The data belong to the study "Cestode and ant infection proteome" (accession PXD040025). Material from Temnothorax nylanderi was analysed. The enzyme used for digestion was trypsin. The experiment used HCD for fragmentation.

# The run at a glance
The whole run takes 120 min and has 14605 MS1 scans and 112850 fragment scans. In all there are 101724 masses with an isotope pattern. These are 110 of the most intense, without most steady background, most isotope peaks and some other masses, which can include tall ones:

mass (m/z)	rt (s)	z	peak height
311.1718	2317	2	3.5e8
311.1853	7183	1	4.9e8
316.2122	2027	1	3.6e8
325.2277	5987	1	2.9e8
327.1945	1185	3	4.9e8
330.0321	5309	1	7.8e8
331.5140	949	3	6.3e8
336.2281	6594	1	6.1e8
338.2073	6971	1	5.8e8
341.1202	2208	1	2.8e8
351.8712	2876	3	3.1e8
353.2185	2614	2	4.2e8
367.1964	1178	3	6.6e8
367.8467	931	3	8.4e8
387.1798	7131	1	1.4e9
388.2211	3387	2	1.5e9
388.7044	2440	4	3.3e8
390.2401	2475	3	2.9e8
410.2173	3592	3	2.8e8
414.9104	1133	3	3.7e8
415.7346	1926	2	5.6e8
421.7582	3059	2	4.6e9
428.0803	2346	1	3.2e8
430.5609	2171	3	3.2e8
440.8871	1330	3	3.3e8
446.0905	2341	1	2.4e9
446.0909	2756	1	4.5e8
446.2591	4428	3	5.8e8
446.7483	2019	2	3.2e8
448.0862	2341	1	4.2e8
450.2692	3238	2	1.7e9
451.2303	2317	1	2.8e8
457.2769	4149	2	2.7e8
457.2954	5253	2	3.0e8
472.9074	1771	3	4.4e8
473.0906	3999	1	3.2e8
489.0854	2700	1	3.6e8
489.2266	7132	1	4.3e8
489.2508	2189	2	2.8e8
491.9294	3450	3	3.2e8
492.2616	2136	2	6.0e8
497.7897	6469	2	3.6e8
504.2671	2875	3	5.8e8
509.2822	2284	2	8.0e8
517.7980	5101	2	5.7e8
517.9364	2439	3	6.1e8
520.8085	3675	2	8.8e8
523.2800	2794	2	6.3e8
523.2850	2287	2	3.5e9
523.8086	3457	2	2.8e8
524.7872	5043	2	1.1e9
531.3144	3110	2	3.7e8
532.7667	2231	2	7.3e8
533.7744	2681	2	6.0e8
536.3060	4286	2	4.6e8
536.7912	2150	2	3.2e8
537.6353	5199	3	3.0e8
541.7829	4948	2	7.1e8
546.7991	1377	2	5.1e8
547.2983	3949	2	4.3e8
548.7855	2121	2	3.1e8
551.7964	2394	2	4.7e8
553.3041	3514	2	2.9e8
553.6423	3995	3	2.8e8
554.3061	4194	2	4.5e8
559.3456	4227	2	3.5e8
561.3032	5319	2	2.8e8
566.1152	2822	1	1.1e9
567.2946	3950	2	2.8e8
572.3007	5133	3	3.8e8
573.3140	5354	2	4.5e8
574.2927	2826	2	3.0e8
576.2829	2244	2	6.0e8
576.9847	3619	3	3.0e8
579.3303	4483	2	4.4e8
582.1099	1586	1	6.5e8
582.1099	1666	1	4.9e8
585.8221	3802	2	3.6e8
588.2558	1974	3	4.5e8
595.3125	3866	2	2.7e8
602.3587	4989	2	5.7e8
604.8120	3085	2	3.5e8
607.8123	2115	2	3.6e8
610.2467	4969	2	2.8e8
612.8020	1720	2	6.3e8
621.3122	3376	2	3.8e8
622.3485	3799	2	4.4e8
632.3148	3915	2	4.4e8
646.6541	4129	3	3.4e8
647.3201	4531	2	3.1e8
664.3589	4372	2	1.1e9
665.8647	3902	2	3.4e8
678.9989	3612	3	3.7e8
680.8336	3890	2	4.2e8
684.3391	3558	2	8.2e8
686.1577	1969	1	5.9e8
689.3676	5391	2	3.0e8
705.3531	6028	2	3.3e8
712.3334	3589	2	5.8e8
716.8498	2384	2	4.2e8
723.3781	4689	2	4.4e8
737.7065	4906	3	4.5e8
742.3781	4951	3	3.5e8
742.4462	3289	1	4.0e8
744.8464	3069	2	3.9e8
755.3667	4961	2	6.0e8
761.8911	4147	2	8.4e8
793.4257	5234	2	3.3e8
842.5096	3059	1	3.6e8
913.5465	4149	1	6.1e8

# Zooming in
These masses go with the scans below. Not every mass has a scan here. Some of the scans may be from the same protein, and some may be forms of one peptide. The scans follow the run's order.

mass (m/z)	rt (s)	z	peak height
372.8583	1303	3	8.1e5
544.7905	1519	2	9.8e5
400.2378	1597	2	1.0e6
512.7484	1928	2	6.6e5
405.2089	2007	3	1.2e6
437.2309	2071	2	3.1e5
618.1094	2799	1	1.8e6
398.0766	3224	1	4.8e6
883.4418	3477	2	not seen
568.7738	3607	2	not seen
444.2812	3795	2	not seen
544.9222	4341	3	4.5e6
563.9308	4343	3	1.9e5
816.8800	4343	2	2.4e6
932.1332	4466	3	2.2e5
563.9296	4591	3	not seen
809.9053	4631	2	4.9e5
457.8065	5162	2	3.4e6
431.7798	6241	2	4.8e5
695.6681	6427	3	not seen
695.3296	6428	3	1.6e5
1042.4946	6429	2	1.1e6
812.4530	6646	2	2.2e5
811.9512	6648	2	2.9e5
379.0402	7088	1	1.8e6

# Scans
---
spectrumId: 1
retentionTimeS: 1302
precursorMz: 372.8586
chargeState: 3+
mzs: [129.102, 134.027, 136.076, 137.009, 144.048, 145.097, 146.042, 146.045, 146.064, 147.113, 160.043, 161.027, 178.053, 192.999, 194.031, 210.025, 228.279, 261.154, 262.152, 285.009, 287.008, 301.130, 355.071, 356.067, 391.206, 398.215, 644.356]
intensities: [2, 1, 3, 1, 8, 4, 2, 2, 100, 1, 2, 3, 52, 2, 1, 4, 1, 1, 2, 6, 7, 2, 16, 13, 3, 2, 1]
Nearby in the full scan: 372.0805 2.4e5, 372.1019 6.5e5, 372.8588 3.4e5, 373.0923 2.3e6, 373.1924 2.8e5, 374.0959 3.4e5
Candidate peptides:
#1 TAYHFVHGGK 90%
Annotation: [(129.102, "y1-H2O"), (136.076, "imm. Y"), (145.097, "a2"), (147.113, "y1"), (261.154, "y3"), (391.206, "y7 2+"), (398.215, "y4"), (644.356, "y6")]

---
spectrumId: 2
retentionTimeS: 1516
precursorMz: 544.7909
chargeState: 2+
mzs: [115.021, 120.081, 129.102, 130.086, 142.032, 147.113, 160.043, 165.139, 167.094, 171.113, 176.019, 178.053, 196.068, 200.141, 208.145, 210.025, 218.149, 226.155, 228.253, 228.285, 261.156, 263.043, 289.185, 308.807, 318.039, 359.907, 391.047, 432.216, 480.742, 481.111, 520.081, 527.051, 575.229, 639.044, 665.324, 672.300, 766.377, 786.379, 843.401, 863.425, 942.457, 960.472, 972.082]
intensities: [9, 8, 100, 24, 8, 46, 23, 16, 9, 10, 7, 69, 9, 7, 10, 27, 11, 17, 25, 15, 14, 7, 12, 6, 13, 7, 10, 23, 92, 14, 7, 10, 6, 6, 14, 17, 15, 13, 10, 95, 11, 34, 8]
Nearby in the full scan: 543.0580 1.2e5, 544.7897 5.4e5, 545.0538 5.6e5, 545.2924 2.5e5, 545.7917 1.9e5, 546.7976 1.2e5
Candidate peptides:
#1 KPPTFNDAAK 99%
Annotation: [(120.081, "imm. F"), (129.102, "y1-H2O"), (130.086, "y1-NH3"), (147.113, "y1"), (200.141, "y2-H2O"), (208.145, "b2-H2O"), (218.149, "y2"), (226.155, "b2"), (289.185, "y3"), (432.216, "y8 2+"), (480.742, "y9 2+"), (665.324, "y6"), (672.300, "int PPTFND"), (766.377, "y7"), (863.425, "y8"), (960.472, "y9")]

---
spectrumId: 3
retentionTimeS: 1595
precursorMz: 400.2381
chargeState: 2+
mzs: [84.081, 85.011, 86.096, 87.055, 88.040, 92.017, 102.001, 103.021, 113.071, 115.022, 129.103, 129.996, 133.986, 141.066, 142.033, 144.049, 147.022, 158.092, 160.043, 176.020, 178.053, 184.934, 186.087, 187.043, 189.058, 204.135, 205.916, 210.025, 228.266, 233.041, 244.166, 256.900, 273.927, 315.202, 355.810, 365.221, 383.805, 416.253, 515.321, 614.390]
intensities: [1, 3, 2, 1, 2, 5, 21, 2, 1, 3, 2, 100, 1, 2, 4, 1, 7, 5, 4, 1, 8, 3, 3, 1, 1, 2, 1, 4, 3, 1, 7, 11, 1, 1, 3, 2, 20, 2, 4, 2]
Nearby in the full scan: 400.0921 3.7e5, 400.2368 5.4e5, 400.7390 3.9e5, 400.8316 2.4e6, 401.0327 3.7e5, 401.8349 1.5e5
Candidate peptides:
#1 NAVVTAPK 90%
Annotation: [(84.081, "imm. K-NH3"), (87.055, "a1"), (129.103, "y1-H2O"), (158.092, "a2"), (186.087, "b2"), (244.166, "y2"), (315.202, "y3"), (416.253, "y4"), (515.321, "y5"), (614.390, "y6")]

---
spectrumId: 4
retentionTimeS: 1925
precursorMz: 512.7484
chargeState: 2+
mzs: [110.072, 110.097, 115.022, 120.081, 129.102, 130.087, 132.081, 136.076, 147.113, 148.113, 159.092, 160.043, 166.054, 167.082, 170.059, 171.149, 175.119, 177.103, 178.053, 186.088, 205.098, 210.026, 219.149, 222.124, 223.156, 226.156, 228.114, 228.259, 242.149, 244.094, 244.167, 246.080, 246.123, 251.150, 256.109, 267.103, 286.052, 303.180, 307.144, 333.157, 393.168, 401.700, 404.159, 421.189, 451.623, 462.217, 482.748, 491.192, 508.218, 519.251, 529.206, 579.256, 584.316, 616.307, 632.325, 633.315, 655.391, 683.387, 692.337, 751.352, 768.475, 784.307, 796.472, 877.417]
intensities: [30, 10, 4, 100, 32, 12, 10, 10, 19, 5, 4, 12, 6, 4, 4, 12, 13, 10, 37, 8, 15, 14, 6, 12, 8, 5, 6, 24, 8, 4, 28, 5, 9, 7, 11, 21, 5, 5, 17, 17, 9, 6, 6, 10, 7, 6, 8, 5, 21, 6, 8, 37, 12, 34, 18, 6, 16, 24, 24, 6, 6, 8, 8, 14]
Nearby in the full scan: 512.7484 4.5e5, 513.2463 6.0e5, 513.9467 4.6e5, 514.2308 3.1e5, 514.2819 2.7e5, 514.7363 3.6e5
Candidate peptides:
#1 FGQLASNC[Carbamidomethyl]K 99%
Annotation: [(120.081, "imm. F"), (129.102, "y1-H2O"), (130.087, "y1-NH3"), (147.113, "y1"), (177.103, "a2"), (205.098, "b2"), (307.144, "y2"), (333.157, "b3"), (401.700, "y7-H2O 2+"), (404.159, "y3-NH3"), (421.189, "y3"), (491.192, "y4-NH3"), (508.218, "y4"), (579.256, "y5"), (692.337, "y6"), (877.417, "y8")]

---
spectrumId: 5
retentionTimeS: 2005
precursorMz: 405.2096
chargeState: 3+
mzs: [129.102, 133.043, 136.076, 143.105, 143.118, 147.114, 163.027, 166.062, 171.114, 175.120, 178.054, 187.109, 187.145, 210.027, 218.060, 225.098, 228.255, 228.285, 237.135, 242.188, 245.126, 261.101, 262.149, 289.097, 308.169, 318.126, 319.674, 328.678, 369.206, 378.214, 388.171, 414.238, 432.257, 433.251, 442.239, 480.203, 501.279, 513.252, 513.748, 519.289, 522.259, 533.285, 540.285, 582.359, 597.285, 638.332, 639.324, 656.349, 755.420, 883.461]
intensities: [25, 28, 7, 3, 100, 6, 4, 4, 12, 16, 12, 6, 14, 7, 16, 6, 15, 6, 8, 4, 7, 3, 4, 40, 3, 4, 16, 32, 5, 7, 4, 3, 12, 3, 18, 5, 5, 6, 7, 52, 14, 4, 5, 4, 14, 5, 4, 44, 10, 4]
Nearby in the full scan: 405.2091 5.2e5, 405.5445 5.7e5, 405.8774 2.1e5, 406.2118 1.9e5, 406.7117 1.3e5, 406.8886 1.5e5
Candidate peptides:
#1 GLC[Carbamidomethyl]GAVHSGISR 99%
Annotation: [(133.043, "imm. C(cam)"), (143.118, "a2"), (171.114, "b2"), (175.120, "y1"), (218.060, "int C[Carbamidomethyl]G"), (225.098, "int HS"), (237.135, "int VH"), (245.126, "y2-NH3"), (262.149, "y2"), (289.097, "int C[Carbamidomethyl]GA"), (319.674, "y6-H2O 2+"), (328.678, "y6 2+"), (369.206, "y7-H2O 2+"), (378.214, "y7 2+"), (388.171, "b4"), (414.238, "y4-H2O"), (432.257, "y4"), (442.239, "y9 2+"), (501.279, "y5-H2O"), (513.252, "y10-H2O 2+"), (513.748, "y10-NH3 2+"), (519.289, "y5"), (522.259, "y10 2+"), (638.332, "y6-H2O"), (639.324, "y6-NH3"), (656.349, "y6"), (755.420, "y7"), (883.461, "y9")]

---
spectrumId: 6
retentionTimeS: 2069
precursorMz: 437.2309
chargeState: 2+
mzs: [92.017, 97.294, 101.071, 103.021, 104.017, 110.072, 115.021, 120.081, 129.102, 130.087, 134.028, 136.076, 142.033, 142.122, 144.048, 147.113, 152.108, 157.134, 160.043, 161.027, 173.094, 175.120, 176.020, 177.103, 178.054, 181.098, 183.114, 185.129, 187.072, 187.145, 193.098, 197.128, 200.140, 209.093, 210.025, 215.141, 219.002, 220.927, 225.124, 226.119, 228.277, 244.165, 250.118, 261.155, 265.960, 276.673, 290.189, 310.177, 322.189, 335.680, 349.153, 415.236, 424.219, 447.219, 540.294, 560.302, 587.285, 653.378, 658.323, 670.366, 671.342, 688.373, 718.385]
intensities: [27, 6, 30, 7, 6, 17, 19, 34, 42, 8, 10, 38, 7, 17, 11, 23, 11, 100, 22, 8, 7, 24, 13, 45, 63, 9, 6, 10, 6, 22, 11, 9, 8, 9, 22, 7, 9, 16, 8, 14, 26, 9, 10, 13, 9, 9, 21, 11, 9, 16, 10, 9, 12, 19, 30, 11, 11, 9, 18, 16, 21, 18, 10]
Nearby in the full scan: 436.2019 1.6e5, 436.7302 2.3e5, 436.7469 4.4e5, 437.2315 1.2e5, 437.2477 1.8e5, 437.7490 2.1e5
Candidate peptides:
#1 LTAYNYK selected as M+1 85%
Annotation: [(129.102, "y1-H2O"), (130.087, "y1-NH3"), (136.076, "imm. Y"), (147.113, "y1"), (187.145, "a2"), (197.128, "b2-H2O"), (215.141, "b2"), (310.177, "y2"), (424.219, "y3"), (587.285, "y4"), (658.323, "y5")]

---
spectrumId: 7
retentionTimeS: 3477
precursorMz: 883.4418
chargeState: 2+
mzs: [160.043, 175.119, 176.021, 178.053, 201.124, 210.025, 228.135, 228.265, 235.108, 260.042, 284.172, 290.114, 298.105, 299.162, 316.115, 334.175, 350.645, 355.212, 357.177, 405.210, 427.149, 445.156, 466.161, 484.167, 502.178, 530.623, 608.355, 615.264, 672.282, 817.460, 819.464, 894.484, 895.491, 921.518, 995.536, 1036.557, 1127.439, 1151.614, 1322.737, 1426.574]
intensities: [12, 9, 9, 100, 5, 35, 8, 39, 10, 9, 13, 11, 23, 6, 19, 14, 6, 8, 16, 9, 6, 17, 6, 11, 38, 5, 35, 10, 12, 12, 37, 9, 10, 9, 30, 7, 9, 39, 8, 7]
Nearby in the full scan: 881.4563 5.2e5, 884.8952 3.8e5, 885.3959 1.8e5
Candidate peptides:
#1 [Acetyl]-GSEEGLGVTTGQPNLHK 99%
Annotation: [(228.135, "int GLG"), (284.172, "y2"), (298.105, "b3-H2O"), (316.115, "b3"), (357.177, "int EGLG"), (427.149, "b4-H2O"), (445.156, "b4"), (484.167, "b5-H2O"), (502.178, "b5"), (608.355, "y5"), (615.264, "b6"), (672.282, "b7"), (894.484, "y8"), (895.491, "y8 M+1"), (995.536, "y9"), (1151.614, "y11")]

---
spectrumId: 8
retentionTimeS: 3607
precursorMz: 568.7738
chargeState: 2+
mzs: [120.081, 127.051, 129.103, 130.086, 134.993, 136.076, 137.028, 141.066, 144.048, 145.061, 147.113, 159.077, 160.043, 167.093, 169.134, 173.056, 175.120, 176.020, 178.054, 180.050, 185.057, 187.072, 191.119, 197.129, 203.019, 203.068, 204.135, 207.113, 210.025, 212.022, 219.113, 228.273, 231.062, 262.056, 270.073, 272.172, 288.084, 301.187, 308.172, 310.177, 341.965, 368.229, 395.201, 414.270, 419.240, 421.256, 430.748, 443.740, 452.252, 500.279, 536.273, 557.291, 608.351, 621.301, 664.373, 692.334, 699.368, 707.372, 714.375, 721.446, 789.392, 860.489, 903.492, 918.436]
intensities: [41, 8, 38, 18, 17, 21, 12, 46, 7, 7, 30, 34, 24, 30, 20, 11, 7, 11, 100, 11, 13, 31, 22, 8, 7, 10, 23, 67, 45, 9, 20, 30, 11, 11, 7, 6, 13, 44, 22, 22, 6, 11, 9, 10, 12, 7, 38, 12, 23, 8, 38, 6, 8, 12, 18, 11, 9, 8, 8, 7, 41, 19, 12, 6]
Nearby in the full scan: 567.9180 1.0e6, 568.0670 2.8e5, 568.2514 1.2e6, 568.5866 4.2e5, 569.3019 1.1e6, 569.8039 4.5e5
Candidate peptides:
#1 FAEPASDFPR 90%
Annotation: [(120.081, "imm. F"), (175.120, "y1"), (191.119, "a2"), (219.113, "b2"), (272.172, "y2"), (395.201, "y7 2+"), (419.240, "y3"), (621.301, "y5"), (692.334, "y6"), (789.392, "y7"), (918.436, "y8")]

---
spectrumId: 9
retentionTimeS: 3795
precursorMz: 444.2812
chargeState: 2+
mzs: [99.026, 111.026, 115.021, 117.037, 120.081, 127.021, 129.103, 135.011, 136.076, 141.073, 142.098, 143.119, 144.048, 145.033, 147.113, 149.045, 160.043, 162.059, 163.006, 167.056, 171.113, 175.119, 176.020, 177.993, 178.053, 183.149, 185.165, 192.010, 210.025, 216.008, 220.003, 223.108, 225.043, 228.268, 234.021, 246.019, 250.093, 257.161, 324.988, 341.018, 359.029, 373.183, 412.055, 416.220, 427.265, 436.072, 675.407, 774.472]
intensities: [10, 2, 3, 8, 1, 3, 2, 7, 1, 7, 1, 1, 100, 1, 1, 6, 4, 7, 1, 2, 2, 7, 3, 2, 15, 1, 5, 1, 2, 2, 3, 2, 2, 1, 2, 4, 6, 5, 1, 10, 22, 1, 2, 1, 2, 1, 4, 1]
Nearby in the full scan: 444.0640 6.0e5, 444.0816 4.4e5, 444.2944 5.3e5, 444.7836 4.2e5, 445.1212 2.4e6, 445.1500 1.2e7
Candidate peptides:
#1 IVSLTNLK 90%
Annotation: [(129.103, "y1-H2O"), (147.113, "y1"), (185.165, "a2"), (675.407, "y6"), (774.472, "y7")]

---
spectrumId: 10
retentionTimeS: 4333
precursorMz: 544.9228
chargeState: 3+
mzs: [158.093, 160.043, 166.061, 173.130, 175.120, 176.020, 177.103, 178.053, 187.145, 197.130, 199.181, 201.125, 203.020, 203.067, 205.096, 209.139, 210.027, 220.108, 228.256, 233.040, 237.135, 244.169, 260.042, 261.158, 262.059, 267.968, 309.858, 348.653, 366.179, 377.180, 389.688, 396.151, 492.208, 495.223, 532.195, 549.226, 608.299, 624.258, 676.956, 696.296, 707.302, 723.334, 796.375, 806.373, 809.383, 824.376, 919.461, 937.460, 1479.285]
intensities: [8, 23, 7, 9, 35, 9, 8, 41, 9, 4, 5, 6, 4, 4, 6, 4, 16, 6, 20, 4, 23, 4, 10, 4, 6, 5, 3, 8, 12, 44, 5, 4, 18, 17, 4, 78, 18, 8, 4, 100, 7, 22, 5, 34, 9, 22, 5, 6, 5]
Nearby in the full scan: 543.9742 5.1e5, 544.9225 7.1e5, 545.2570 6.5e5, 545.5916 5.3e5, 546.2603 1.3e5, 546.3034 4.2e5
Candidate peptides:
#1 VHEELDTIFGDSDR 99%
Annotation: [(158.093, "y1-NH3"), (175.120, "y1"), (177.103, "int FG-CO"), (203.067, "int DS"), (205.096, "int FG"), (209.139, "a2"), (237.135, "b2"), (261.158, "int IF"), (348.653, "y6 2+"), (366.179, "b3"), (377.180, "y3"), (396.151, "int HEE"), (492.208, "y4"), (495.223, "b4"), (532.195, "y5-NH3"), (549.226, "y5"), (608.299, "b5"), (696.296, "y6"), (723.334, "b6"), (806.373, "b7-H2O"), (809.383, "y7"), (824.376, "b7"), (919.461, "b8-H2O"), (937.460, "b8")]

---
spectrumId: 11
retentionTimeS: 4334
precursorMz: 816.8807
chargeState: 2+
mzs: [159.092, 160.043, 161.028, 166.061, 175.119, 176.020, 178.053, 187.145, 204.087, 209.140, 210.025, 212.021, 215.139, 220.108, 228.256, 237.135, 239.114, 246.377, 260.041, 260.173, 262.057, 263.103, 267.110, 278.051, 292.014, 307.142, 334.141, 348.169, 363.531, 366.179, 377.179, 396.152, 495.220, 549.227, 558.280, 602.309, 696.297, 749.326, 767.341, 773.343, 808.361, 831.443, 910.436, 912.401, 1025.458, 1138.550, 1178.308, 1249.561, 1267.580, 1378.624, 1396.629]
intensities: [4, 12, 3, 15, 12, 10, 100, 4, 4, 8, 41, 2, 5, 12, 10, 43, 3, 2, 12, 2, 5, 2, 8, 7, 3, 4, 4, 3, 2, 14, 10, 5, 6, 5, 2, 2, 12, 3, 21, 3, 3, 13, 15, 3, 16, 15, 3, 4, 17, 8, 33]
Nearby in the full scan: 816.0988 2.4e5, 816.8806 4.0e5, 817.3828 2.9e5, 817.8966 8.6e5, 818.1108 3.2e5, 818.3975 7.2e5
The same neutral mass as scan 10, in a different charge state and at about the same time. Shared peaks include scan 10's b2, b3, b4, y1, y3, y5 and y6.
Candidate peptides:
#1 VHEELDTIFGDSDR 99%
Annotation: [(175.119, "y1"), (187.145, "int TI-CO"), (209.140, "a2"), (215.139, "int TI"), (237.135, "b2"), (239.114, "int HE-CO"), (267.110, "int HE"), (348.169, "b3-H2O"), (366.179, "b3"), (377.179, "y3"), (396.152, "int HEE"), (495.220, "b4"), (549.227, "y5"), (696.297, "y6"), (767.341, "y13 2+"), (808.361, "prec-NH3 2+"), (910.436, "y8"), (1025.458, "y9"), (1138.550, "y10"), (1249.561, "y11-H2O"), (1267.580, "y11"), (1378.624, "y12-H2O"), (1396.629, "y12")]

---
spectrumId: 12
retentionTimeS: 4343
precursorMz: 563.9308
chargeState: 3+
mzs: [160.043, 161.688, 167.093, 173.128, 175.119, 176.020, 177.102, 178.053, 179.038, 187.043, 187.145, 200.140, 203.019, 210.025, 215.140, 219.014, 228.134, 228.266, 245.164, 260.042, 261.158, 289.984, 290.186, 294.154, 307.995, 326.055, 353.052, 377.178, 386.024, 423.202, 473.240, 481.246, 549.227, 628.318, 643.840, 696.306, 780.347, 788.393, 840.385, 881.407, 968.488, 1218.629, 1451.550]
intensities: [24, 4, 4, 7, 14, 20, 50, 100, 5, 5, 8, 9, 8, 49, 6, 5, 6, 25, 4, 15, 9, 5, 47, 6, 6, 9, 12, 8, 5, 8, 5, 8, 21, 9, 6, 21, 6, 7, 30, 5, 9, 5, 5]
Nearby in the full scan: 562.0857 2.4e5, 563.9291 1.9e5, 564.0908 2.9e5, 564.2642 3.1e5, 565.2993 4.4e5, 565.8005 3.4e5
Candidate peptides:
#1 [Carbamidomethyl]-VHEELDTIFGDSDR 25%
#2 VH[Carbamidomethyl]EELDTIFGDSDR 15%
Localization is not certain.
Annotation (top candidate): [(175.119, "y1"), (294.154, "b2"), (377.178, "y3"), (423.202, "b3"), (549.227, "y5"), (696.306, "y6"), (780.347, "b6"), (881.407, "b7")]

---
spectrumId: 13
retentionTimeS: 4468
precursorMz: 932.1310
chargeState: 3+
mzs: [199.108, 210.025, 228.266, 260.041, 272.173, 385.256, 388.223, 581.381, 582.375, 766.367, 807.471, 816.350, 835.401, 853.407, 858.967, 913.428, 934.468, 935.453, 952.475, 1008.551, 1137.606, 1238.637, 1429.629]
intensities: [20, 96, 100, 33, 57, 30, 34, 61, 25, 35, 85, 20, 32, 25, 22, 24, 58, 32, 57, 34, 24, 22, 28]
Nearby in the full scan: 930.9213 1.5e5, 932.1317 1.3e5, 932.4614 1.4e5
Candidate peptides:
#1 LATHDIDSVPTQYNTESNPEPVIPR selected as M+1 90%
Annotation: [(199.108, "int PT"), (272.173, "y2"), (385.256, "y3"), (581.381, "y5"), (766.367, "b7"), (807.471, "y7"), (835.401, "b8-H2O"), (853.407, "b8"), (934.468, "b9-H2O"), (952.475, "b9"), (1008.551, "y9"), (1137.606, "y10"), (1238.637, "y11")]

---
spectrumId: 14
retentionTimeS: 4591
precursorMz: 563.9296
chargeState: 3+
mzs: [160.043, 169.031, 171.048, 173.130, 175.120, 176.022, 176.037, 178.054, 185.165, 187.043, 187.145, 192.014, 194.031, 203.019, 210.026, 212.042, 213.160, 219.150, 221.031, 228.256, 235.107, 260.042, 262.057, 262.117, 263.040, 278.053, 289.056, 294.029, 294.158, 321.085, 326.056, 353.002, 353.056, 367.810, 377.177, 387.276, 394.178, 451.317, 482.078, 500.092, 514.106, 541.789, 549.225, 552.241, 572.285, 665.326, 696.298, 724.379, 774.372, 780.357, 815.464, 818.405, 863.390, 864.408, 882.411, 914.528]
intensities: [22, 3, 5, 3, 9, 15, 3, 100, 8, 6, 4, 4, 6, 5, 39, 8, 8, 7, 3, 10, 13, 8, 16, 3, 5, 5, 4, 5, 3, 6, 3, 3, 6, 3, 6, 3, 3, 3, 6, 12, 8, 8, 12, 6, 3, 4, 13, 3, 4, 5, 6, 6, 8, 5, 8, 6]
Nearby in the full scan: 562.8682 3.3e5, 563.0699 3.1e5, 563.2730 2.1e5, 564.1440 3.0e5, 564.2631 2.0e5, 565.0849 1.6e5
Candidate peptides:
#1 [Carbamidomethyl]-VHEELDTIFGDSDR 30%
#2 VH[Carbamidomethyl]EELDTIFGDSDR 10%
Localization is not certain.
Annotation (top candidate): [(175.120, "y1"), (294.158, "b2"), (377.177, "y3"), (549.225, "y5"), (552.241, "b4"), (665.326, "b5"), (696.298, "y6"), (780.357, "b6"), (863.390, "b7-H2O")]

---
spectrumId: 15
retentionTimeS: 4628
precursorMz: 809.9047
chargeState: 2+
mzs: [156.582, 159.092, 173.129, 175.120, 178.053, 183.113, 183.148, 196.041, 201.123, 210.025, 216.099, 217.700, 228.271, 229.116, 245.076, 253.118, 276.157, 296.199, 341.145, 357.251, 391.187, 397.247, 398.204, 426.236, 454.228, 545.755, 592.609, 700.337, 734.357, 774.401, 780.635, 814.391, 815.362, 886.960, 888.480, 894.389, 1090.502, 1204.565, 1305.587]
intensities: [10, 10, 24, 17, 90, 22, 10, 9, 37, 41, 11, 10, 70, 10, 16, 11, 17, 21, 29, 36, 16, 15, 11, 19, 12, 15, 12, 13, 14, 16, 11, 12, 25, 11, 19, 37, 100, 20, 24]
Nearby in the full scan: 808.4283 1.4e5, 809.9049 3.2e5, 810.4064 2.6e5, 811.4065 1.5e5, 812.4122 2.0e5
Candidate peptides:
#1 ISLTNPVC[Carbamidomethyl]TEIDEK 99%
Annotation: [(173.129, "a2"), (183.113, "b2-H2O"), (201.123, "b2"), (216.099, "int TN"), (229.116, "int ID"), (245.076, "int DE"), (276.157, "y2"), (296.199, "b3-H2O"), (391.187, "y3"), (397.247, "b4-H2O"), (426.236, "int LTNP"), (545.755, "y9 2+"), (700.337, "int PVC[Carbamidomethyl]TEI"), (734.357, "y6"), (894.389, "y7"), (1090.502, "y9"), (1204.565, "y10"), (1305.587, "y11")]

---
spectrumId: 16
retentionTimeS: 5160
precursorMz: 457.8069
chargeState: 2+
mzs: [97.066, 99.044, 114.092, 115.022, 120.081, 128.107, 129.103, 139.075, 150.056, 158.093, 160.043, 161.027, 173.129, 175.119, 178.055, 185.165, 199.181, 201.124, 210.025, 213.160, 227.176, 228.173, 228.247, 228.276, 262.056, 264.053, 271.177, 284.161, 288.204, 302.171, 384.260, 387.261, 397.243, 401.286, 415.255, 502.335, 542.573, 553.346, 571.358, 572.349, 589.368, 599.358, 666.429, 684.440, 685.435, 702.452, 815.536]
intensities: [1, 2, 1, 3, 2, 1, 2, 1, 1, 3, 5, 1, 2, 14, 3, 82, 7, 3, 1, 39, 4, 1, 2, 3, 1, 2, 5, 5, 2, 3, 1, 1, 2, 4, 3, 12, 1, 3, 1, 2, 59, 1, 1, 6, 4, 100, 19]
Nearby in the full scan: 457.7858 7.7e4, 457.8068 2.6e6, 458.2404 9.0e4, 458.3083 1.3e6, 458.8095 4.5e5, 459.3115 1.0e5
Candidate peptides:
#1 VLLSTILR 99%
Annotation: [(158.093, "y1-NH3"), (173.129, "int LS-CO"), (175.119, "y1"), (185.165, "a2"), (199.181, "int LL-CO"), (201.124, "int LS"), (213.160, "b2"), (227.176, "int LL"), (271.177, "y2-NH3"), (284.161, "int LST-H2O"), (288.204, "y2"), (302.171, "int LST"), (384.260, "y3-NH3"), (401.286, "y3"), (415.255, "int LLST"), (502.335, "y4"), (571.358, "y5-H2O"), (589.368, "y5"), (684.440, "y6-H2O"), (702.452, "y6"), (815.536, "y7")]

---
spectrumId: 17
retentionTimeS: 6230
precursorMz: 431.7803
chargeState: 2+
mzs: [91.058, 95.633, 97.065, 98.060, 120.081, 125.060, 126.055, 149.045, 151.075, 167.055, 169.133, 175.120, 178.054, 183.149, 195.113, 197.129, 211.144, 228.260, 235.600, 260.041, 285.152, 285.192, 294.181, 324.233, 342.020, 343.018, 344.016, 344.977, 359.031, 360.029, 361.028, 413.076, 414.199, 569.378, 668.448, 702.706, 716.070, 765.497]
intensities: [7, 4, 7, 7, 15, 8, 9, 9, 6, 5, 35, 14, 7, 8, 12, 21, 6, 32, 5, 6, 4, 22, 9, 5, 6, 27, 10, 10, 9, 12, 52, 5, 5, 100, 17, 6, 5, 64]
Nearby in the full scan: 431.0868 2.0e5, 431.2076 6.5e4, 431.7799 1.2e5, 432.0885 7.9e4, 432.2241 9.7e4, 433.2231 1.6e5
Candidate peptides:
#1 PPVPLIAR 95%
Annotation: [(169.133, "int PV-CO"), (175.120, "y1"), (183.149, "int PL-CO"), (195.113, "b2"), (197.129, "int PV"), (211.144, "int PL"), (285.192, "y5 2+"), (294.181, "b3"), (569.378, "y5"), (668.448, "y6"), (765.497, "y7")]

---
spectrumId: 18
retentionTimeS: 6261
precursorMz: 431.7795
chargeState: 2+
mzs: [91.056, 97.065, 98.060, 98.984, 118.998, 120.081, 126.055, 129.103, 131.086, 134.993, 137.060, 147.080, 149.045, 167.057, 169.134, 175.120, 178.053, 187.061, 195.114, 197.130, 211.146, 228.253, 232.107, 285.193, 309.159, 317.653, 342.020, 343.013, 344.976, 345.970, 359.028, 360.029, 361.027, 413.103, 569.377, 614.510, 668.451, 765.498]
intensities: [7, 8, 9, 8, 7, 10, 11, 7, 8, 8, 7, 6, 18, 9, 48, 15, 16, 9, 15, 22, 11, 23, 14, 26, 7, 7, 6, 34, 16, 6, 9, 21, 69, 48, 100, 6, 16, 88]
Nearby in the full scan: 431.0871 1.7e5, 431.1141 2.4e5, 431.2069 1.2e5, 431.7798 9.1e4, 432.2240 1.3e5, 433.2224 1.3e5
The same precursor as scan 17. Recurring here: that scan's b2, y1, y5, y5 2+, y6 and y7.
Candidate peptides:
#1 PPVPLIAR 98%
Annotation: [(175.120, "y1"), (195.114, "b2"), (285.193, "y5 2+"), (569.377, "y5"), (668.451, "y6"), (765.498, "y7")]

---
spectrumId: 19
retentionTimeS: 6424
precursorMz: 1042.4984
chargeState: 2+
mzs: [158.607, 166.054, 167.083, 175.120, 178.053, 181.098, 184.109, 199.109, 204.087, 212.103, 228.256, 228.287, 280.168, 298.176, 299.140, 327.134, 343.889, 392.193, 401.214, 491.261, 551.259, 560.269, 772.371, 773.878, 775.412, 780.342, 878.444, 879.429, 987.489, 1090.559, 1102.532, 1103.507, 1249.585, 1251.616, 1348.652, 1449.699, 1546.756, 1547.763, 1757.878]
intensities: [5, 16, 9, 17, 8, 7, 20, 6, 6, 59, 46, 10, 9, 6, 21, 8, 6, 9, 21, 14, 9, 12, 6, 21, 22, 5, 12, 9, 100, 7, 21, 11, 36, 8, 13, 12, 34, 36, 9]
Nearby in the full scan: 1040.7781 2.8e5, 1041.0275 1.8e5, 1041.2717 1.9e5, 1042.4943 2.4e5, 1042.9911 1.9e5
Candidate peptides:
#1 YYPNPTVFDPDNFLPER 99%
Annotation: [(175.120, "y1"), (181.098, "int PT-H2O"), (184.109, "int PN-CO"), (199.109, "int PT"), (212.103, "int PN"), (280.168, "int PTV-H2O"), (298.176, "int PTV"), (299.140, "a2"), (327.134, "b2"), (401.214, "y3"), (560.269, "int PTVFD"), (773.878, "y13 2+"), (775.412, "y6"), (879.429, "y15 2+"), (987.489, "y8"), (1249.585, "y10"), (1348.652, "y11"), (1449.699, "y12"), (1546.756, "y13"), (1547.763, "y13 M+1")]

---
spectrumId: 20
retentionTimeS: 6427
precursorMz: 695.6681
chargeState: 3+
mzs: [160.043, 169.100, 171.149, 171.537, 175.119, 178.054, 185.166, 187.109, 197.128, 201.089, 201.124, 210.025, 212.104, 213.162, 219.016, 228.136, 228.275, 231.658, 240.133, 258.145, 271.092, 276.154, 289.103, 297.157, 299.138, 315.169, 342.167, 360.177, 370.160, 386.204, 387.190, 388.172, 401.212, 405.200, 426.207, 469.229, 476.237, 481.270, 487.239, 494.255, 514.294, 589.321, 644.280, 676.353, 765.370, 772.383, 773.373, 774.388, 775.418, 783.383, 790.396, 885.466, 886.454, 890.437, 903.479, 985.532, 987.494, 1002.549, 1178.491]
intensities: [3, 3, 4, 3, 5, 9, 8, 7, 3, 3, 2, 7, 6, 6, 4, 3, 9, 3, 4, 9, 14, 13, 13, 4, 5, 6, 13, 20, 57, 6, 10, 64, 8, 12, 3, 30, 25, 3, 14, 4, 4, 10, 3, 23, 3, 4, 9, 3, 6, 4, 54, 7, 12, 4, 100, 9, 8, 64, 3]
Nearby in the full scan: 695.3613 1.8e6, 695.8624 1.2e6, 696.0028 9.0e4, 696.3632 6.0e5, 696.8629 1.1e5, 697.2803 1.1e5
Candidate peptides:
#1 YYPNPTVFDPDNFLPER selected as M+1 60%
Annotation: [(175.119, "y1"), (299.138, "a2"), (401.212, "y3"), (494.255, "y8 2+"), (514.294, "y4"), (765.370, "y13-NH3 2+"), (775.418, "y6"), (890.437, "y7"), (987.494, "y8")]

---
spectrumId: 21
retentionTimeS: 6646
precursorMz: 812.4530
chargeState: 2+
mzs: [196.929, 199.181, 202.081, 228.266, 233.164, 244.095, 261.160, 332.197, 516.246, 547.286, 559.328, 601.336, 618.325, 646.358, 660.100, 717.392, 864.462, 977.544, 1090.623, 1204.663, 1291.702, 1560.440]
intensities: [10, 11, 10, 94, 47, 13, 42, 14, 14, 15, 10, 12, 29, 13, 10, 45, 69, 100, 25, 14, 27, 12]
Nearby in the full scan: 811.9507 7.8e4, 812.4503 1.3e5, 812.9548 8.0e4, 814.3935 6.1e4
Candidate peptides:
#1 LFASNILFVASEVGR selected as M+1 99%
Annotation: [(202.081, "int SN"), (233.164, "a2"), (261.160, "b2"), (332.197, "b3"), (516.246, "b5-NH3"), (547.286, "y5"), (618.325, "y6"), (646.358, "b6"), (717.392, "y7"), (864.462, "y8"), (977.544, "y9"), (1090.623, "y10"), (1204.663, "y11"), (1291.702, "y12")]

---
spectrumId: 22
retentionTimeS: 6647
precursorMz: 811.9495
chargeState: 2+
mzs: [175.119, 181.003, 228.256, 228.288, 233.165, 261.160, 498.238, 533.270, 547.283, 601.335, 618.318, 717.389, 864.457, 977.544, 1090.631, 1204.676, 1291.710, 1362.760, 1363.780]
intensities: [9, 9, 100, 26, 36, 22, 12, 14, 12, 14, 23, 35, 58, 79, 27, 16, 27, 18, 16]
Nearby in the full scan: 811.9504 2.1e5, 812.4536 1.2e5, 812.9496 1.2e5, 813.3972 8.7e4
Candidate peptides:
#1 LFASNILFVASEVGR 99%
Annotation: [(175.119, "y1"), (233.165, "a2"), (261.160, "b2"), (533.270, "b5"), (547.283, "y5"), (618.318, "y6"), (717.389, "y7"), (864.457, "y8"), (977.544, "y9"), (1090.631, "y10"), (1204.676, "y11"), (1291.710, "y12"), (1362.760, "y13")]

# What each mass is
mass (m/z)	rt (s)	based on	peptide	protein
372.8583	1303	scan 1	TAYHFVHGGK	Multiple inositol polyphosphate phosphatase 1 (A0A6J1PSC2)
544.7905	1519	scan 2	KPPTFNDAAK	Cytoplasmic tRNA 2-thiolation protein 2 (A0A4S2K9C3)
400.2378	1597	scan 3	NAVVTAPK	Cytoplasmic tRNA 2-thiolation protein 2 (A0A4S2K9C3)
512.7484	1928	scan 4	FGQLASNC[Carbamidomethyl]K	Multiple inositol polyphosphate phosphatase 1 (A0A6J1PSC2)
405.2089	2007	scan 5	GLC[Carbamidomethyl]GAVHSGISR	Cytoplasmic tRNA 2-thiolation protein 2 (A0A4S2K9C3)
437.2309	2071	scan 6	LTAYNYK selected as M+1	Multiple inositol polyphosphate phosphatase 1 (A0A6J1PSC2)
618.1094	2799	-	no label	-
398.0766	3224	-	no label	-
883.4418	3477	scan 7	[Acetyl]-GSEEGLGVTTGQPNLHK	Cytoplasmic tRNA 2-thiolation protein 2 (A0A4S2K9C3)
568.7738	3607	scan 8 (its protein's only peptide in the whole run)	FAEPASDFPR	Protein phosphatase methylesterase 1 (A0A6J1PQG8) (rests on one peptide)
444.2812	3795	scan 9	IVSLTNLK	Multiple inositol polyphosphate phosphatase 1 (A0A6J1PSC2)
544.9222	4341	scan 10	VHEELDTIFGDSDR	Cytochrome P450 4g15-like (A0A6J1PG49)
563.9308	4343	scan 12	[Carbamidomethyl]-VHEELDTIFGDSDR (only a guess)	Cytochrome P450 4g15-like (A0A6J1PG49), if the peptide is right
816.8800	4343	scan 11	VHEELDTIFGDSDR	Cytochrome P450 4g15-like (A0A6J1PG49)
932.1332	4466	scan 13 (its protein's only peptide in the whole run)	LATHDIDSVPTQYNTESNPEPVIPR selected as M+1	Protein phosphatase methylesterase 1 (A0A6J1PQG8) (rests on one peptide)
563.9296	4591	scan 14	[Carbamidomethyl]-VHEELDTIFGDSDR (only a guess)	Cytochrome P450 4g15-like (A0A6J1PG49), if the peptide is right
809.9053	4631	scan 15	ISLTNPVC[Carbamidomethyl]TEIDEK	Cytoplasmic tRNA 2-thiolation protein 2 (A0A4S2K9C3)
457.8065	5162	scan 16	VLLSTILR	Cytochrome P450 4g15-like (A0A6J1PG49)
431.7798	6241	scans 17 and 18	PPVPLIAR	Cytochrome P450 4g15-like (A0A6J1PG49)
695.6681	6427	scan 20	YYPNPTVFDPDNFLPER selected as M+1 (uncertain)	Cytochrome P450 4g15-like (A0A6J1PG49) (or a close relative), if the peptide is right
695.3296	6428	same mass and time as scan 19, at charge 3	YYPNPTVFDPDNFLPER	Cytochrome P450 4g15-like (A0A6J1PG49) (or a close relative)
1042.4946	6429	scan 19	YYPNPTVFDPDNFLPER	Cytochrome P450 4g15-like (A0A6J1PG49) (or a close relative)
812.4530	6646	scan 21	LFASNILFVASEVGR selected as M+1	Cytoplasmic tRNA 2-thiolation protein 2 (A0A4S2K9C3)
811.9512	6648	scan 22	LFASNILFVASEVGR	Cytoplasmic tRNA 2-thiolation protein 2 (A0A4S2K9C3)
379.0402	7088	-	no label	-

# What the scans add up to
- Scans 1, 4, 6 and 9: 4 peptides of Multiple inositol polyphosphate phosphatase 1 (LOC112454790, A0A6J1PSC2, Temnothorax curvispinosus). These scans cover residues 221-230, 263-270, 544-550 and 613-621 of its 1044 residues.
- Scans 2, 3, 5, 7, 15, 21 and 22: 6 peptides of Cytoplasmic tRNA 2-thiolation protein 2 (DBV15_02687, A0A4S2K9C3, Temnothorax longispinosus). These scans cover residues 694-705, 737-761, 800-807, 902-918 and 1328-1341 of its 1373 residues.
- Scans 8 and 13: 2 peptides of Protein phosphatase methylesterase 1 (LOC112454251, A0A6J1PQG8, Temnothorax curvispinosus). These scans cover residues 233-257 and 372-381 of its 386 residues.
- Scans 10, 11, 16, 17, 18 and 19: 4 peptides of Cytochrome P450 4g15-like (LOC112452402, A0A6J1PG49, Temnothorax curvispinosus). These scans cover residues 385-398, 423-430, 464-480 and 511-518 of its 555 residues. 1 of the peptides could also come from a close relative. Scans 12, 14 and 20 may belong here too.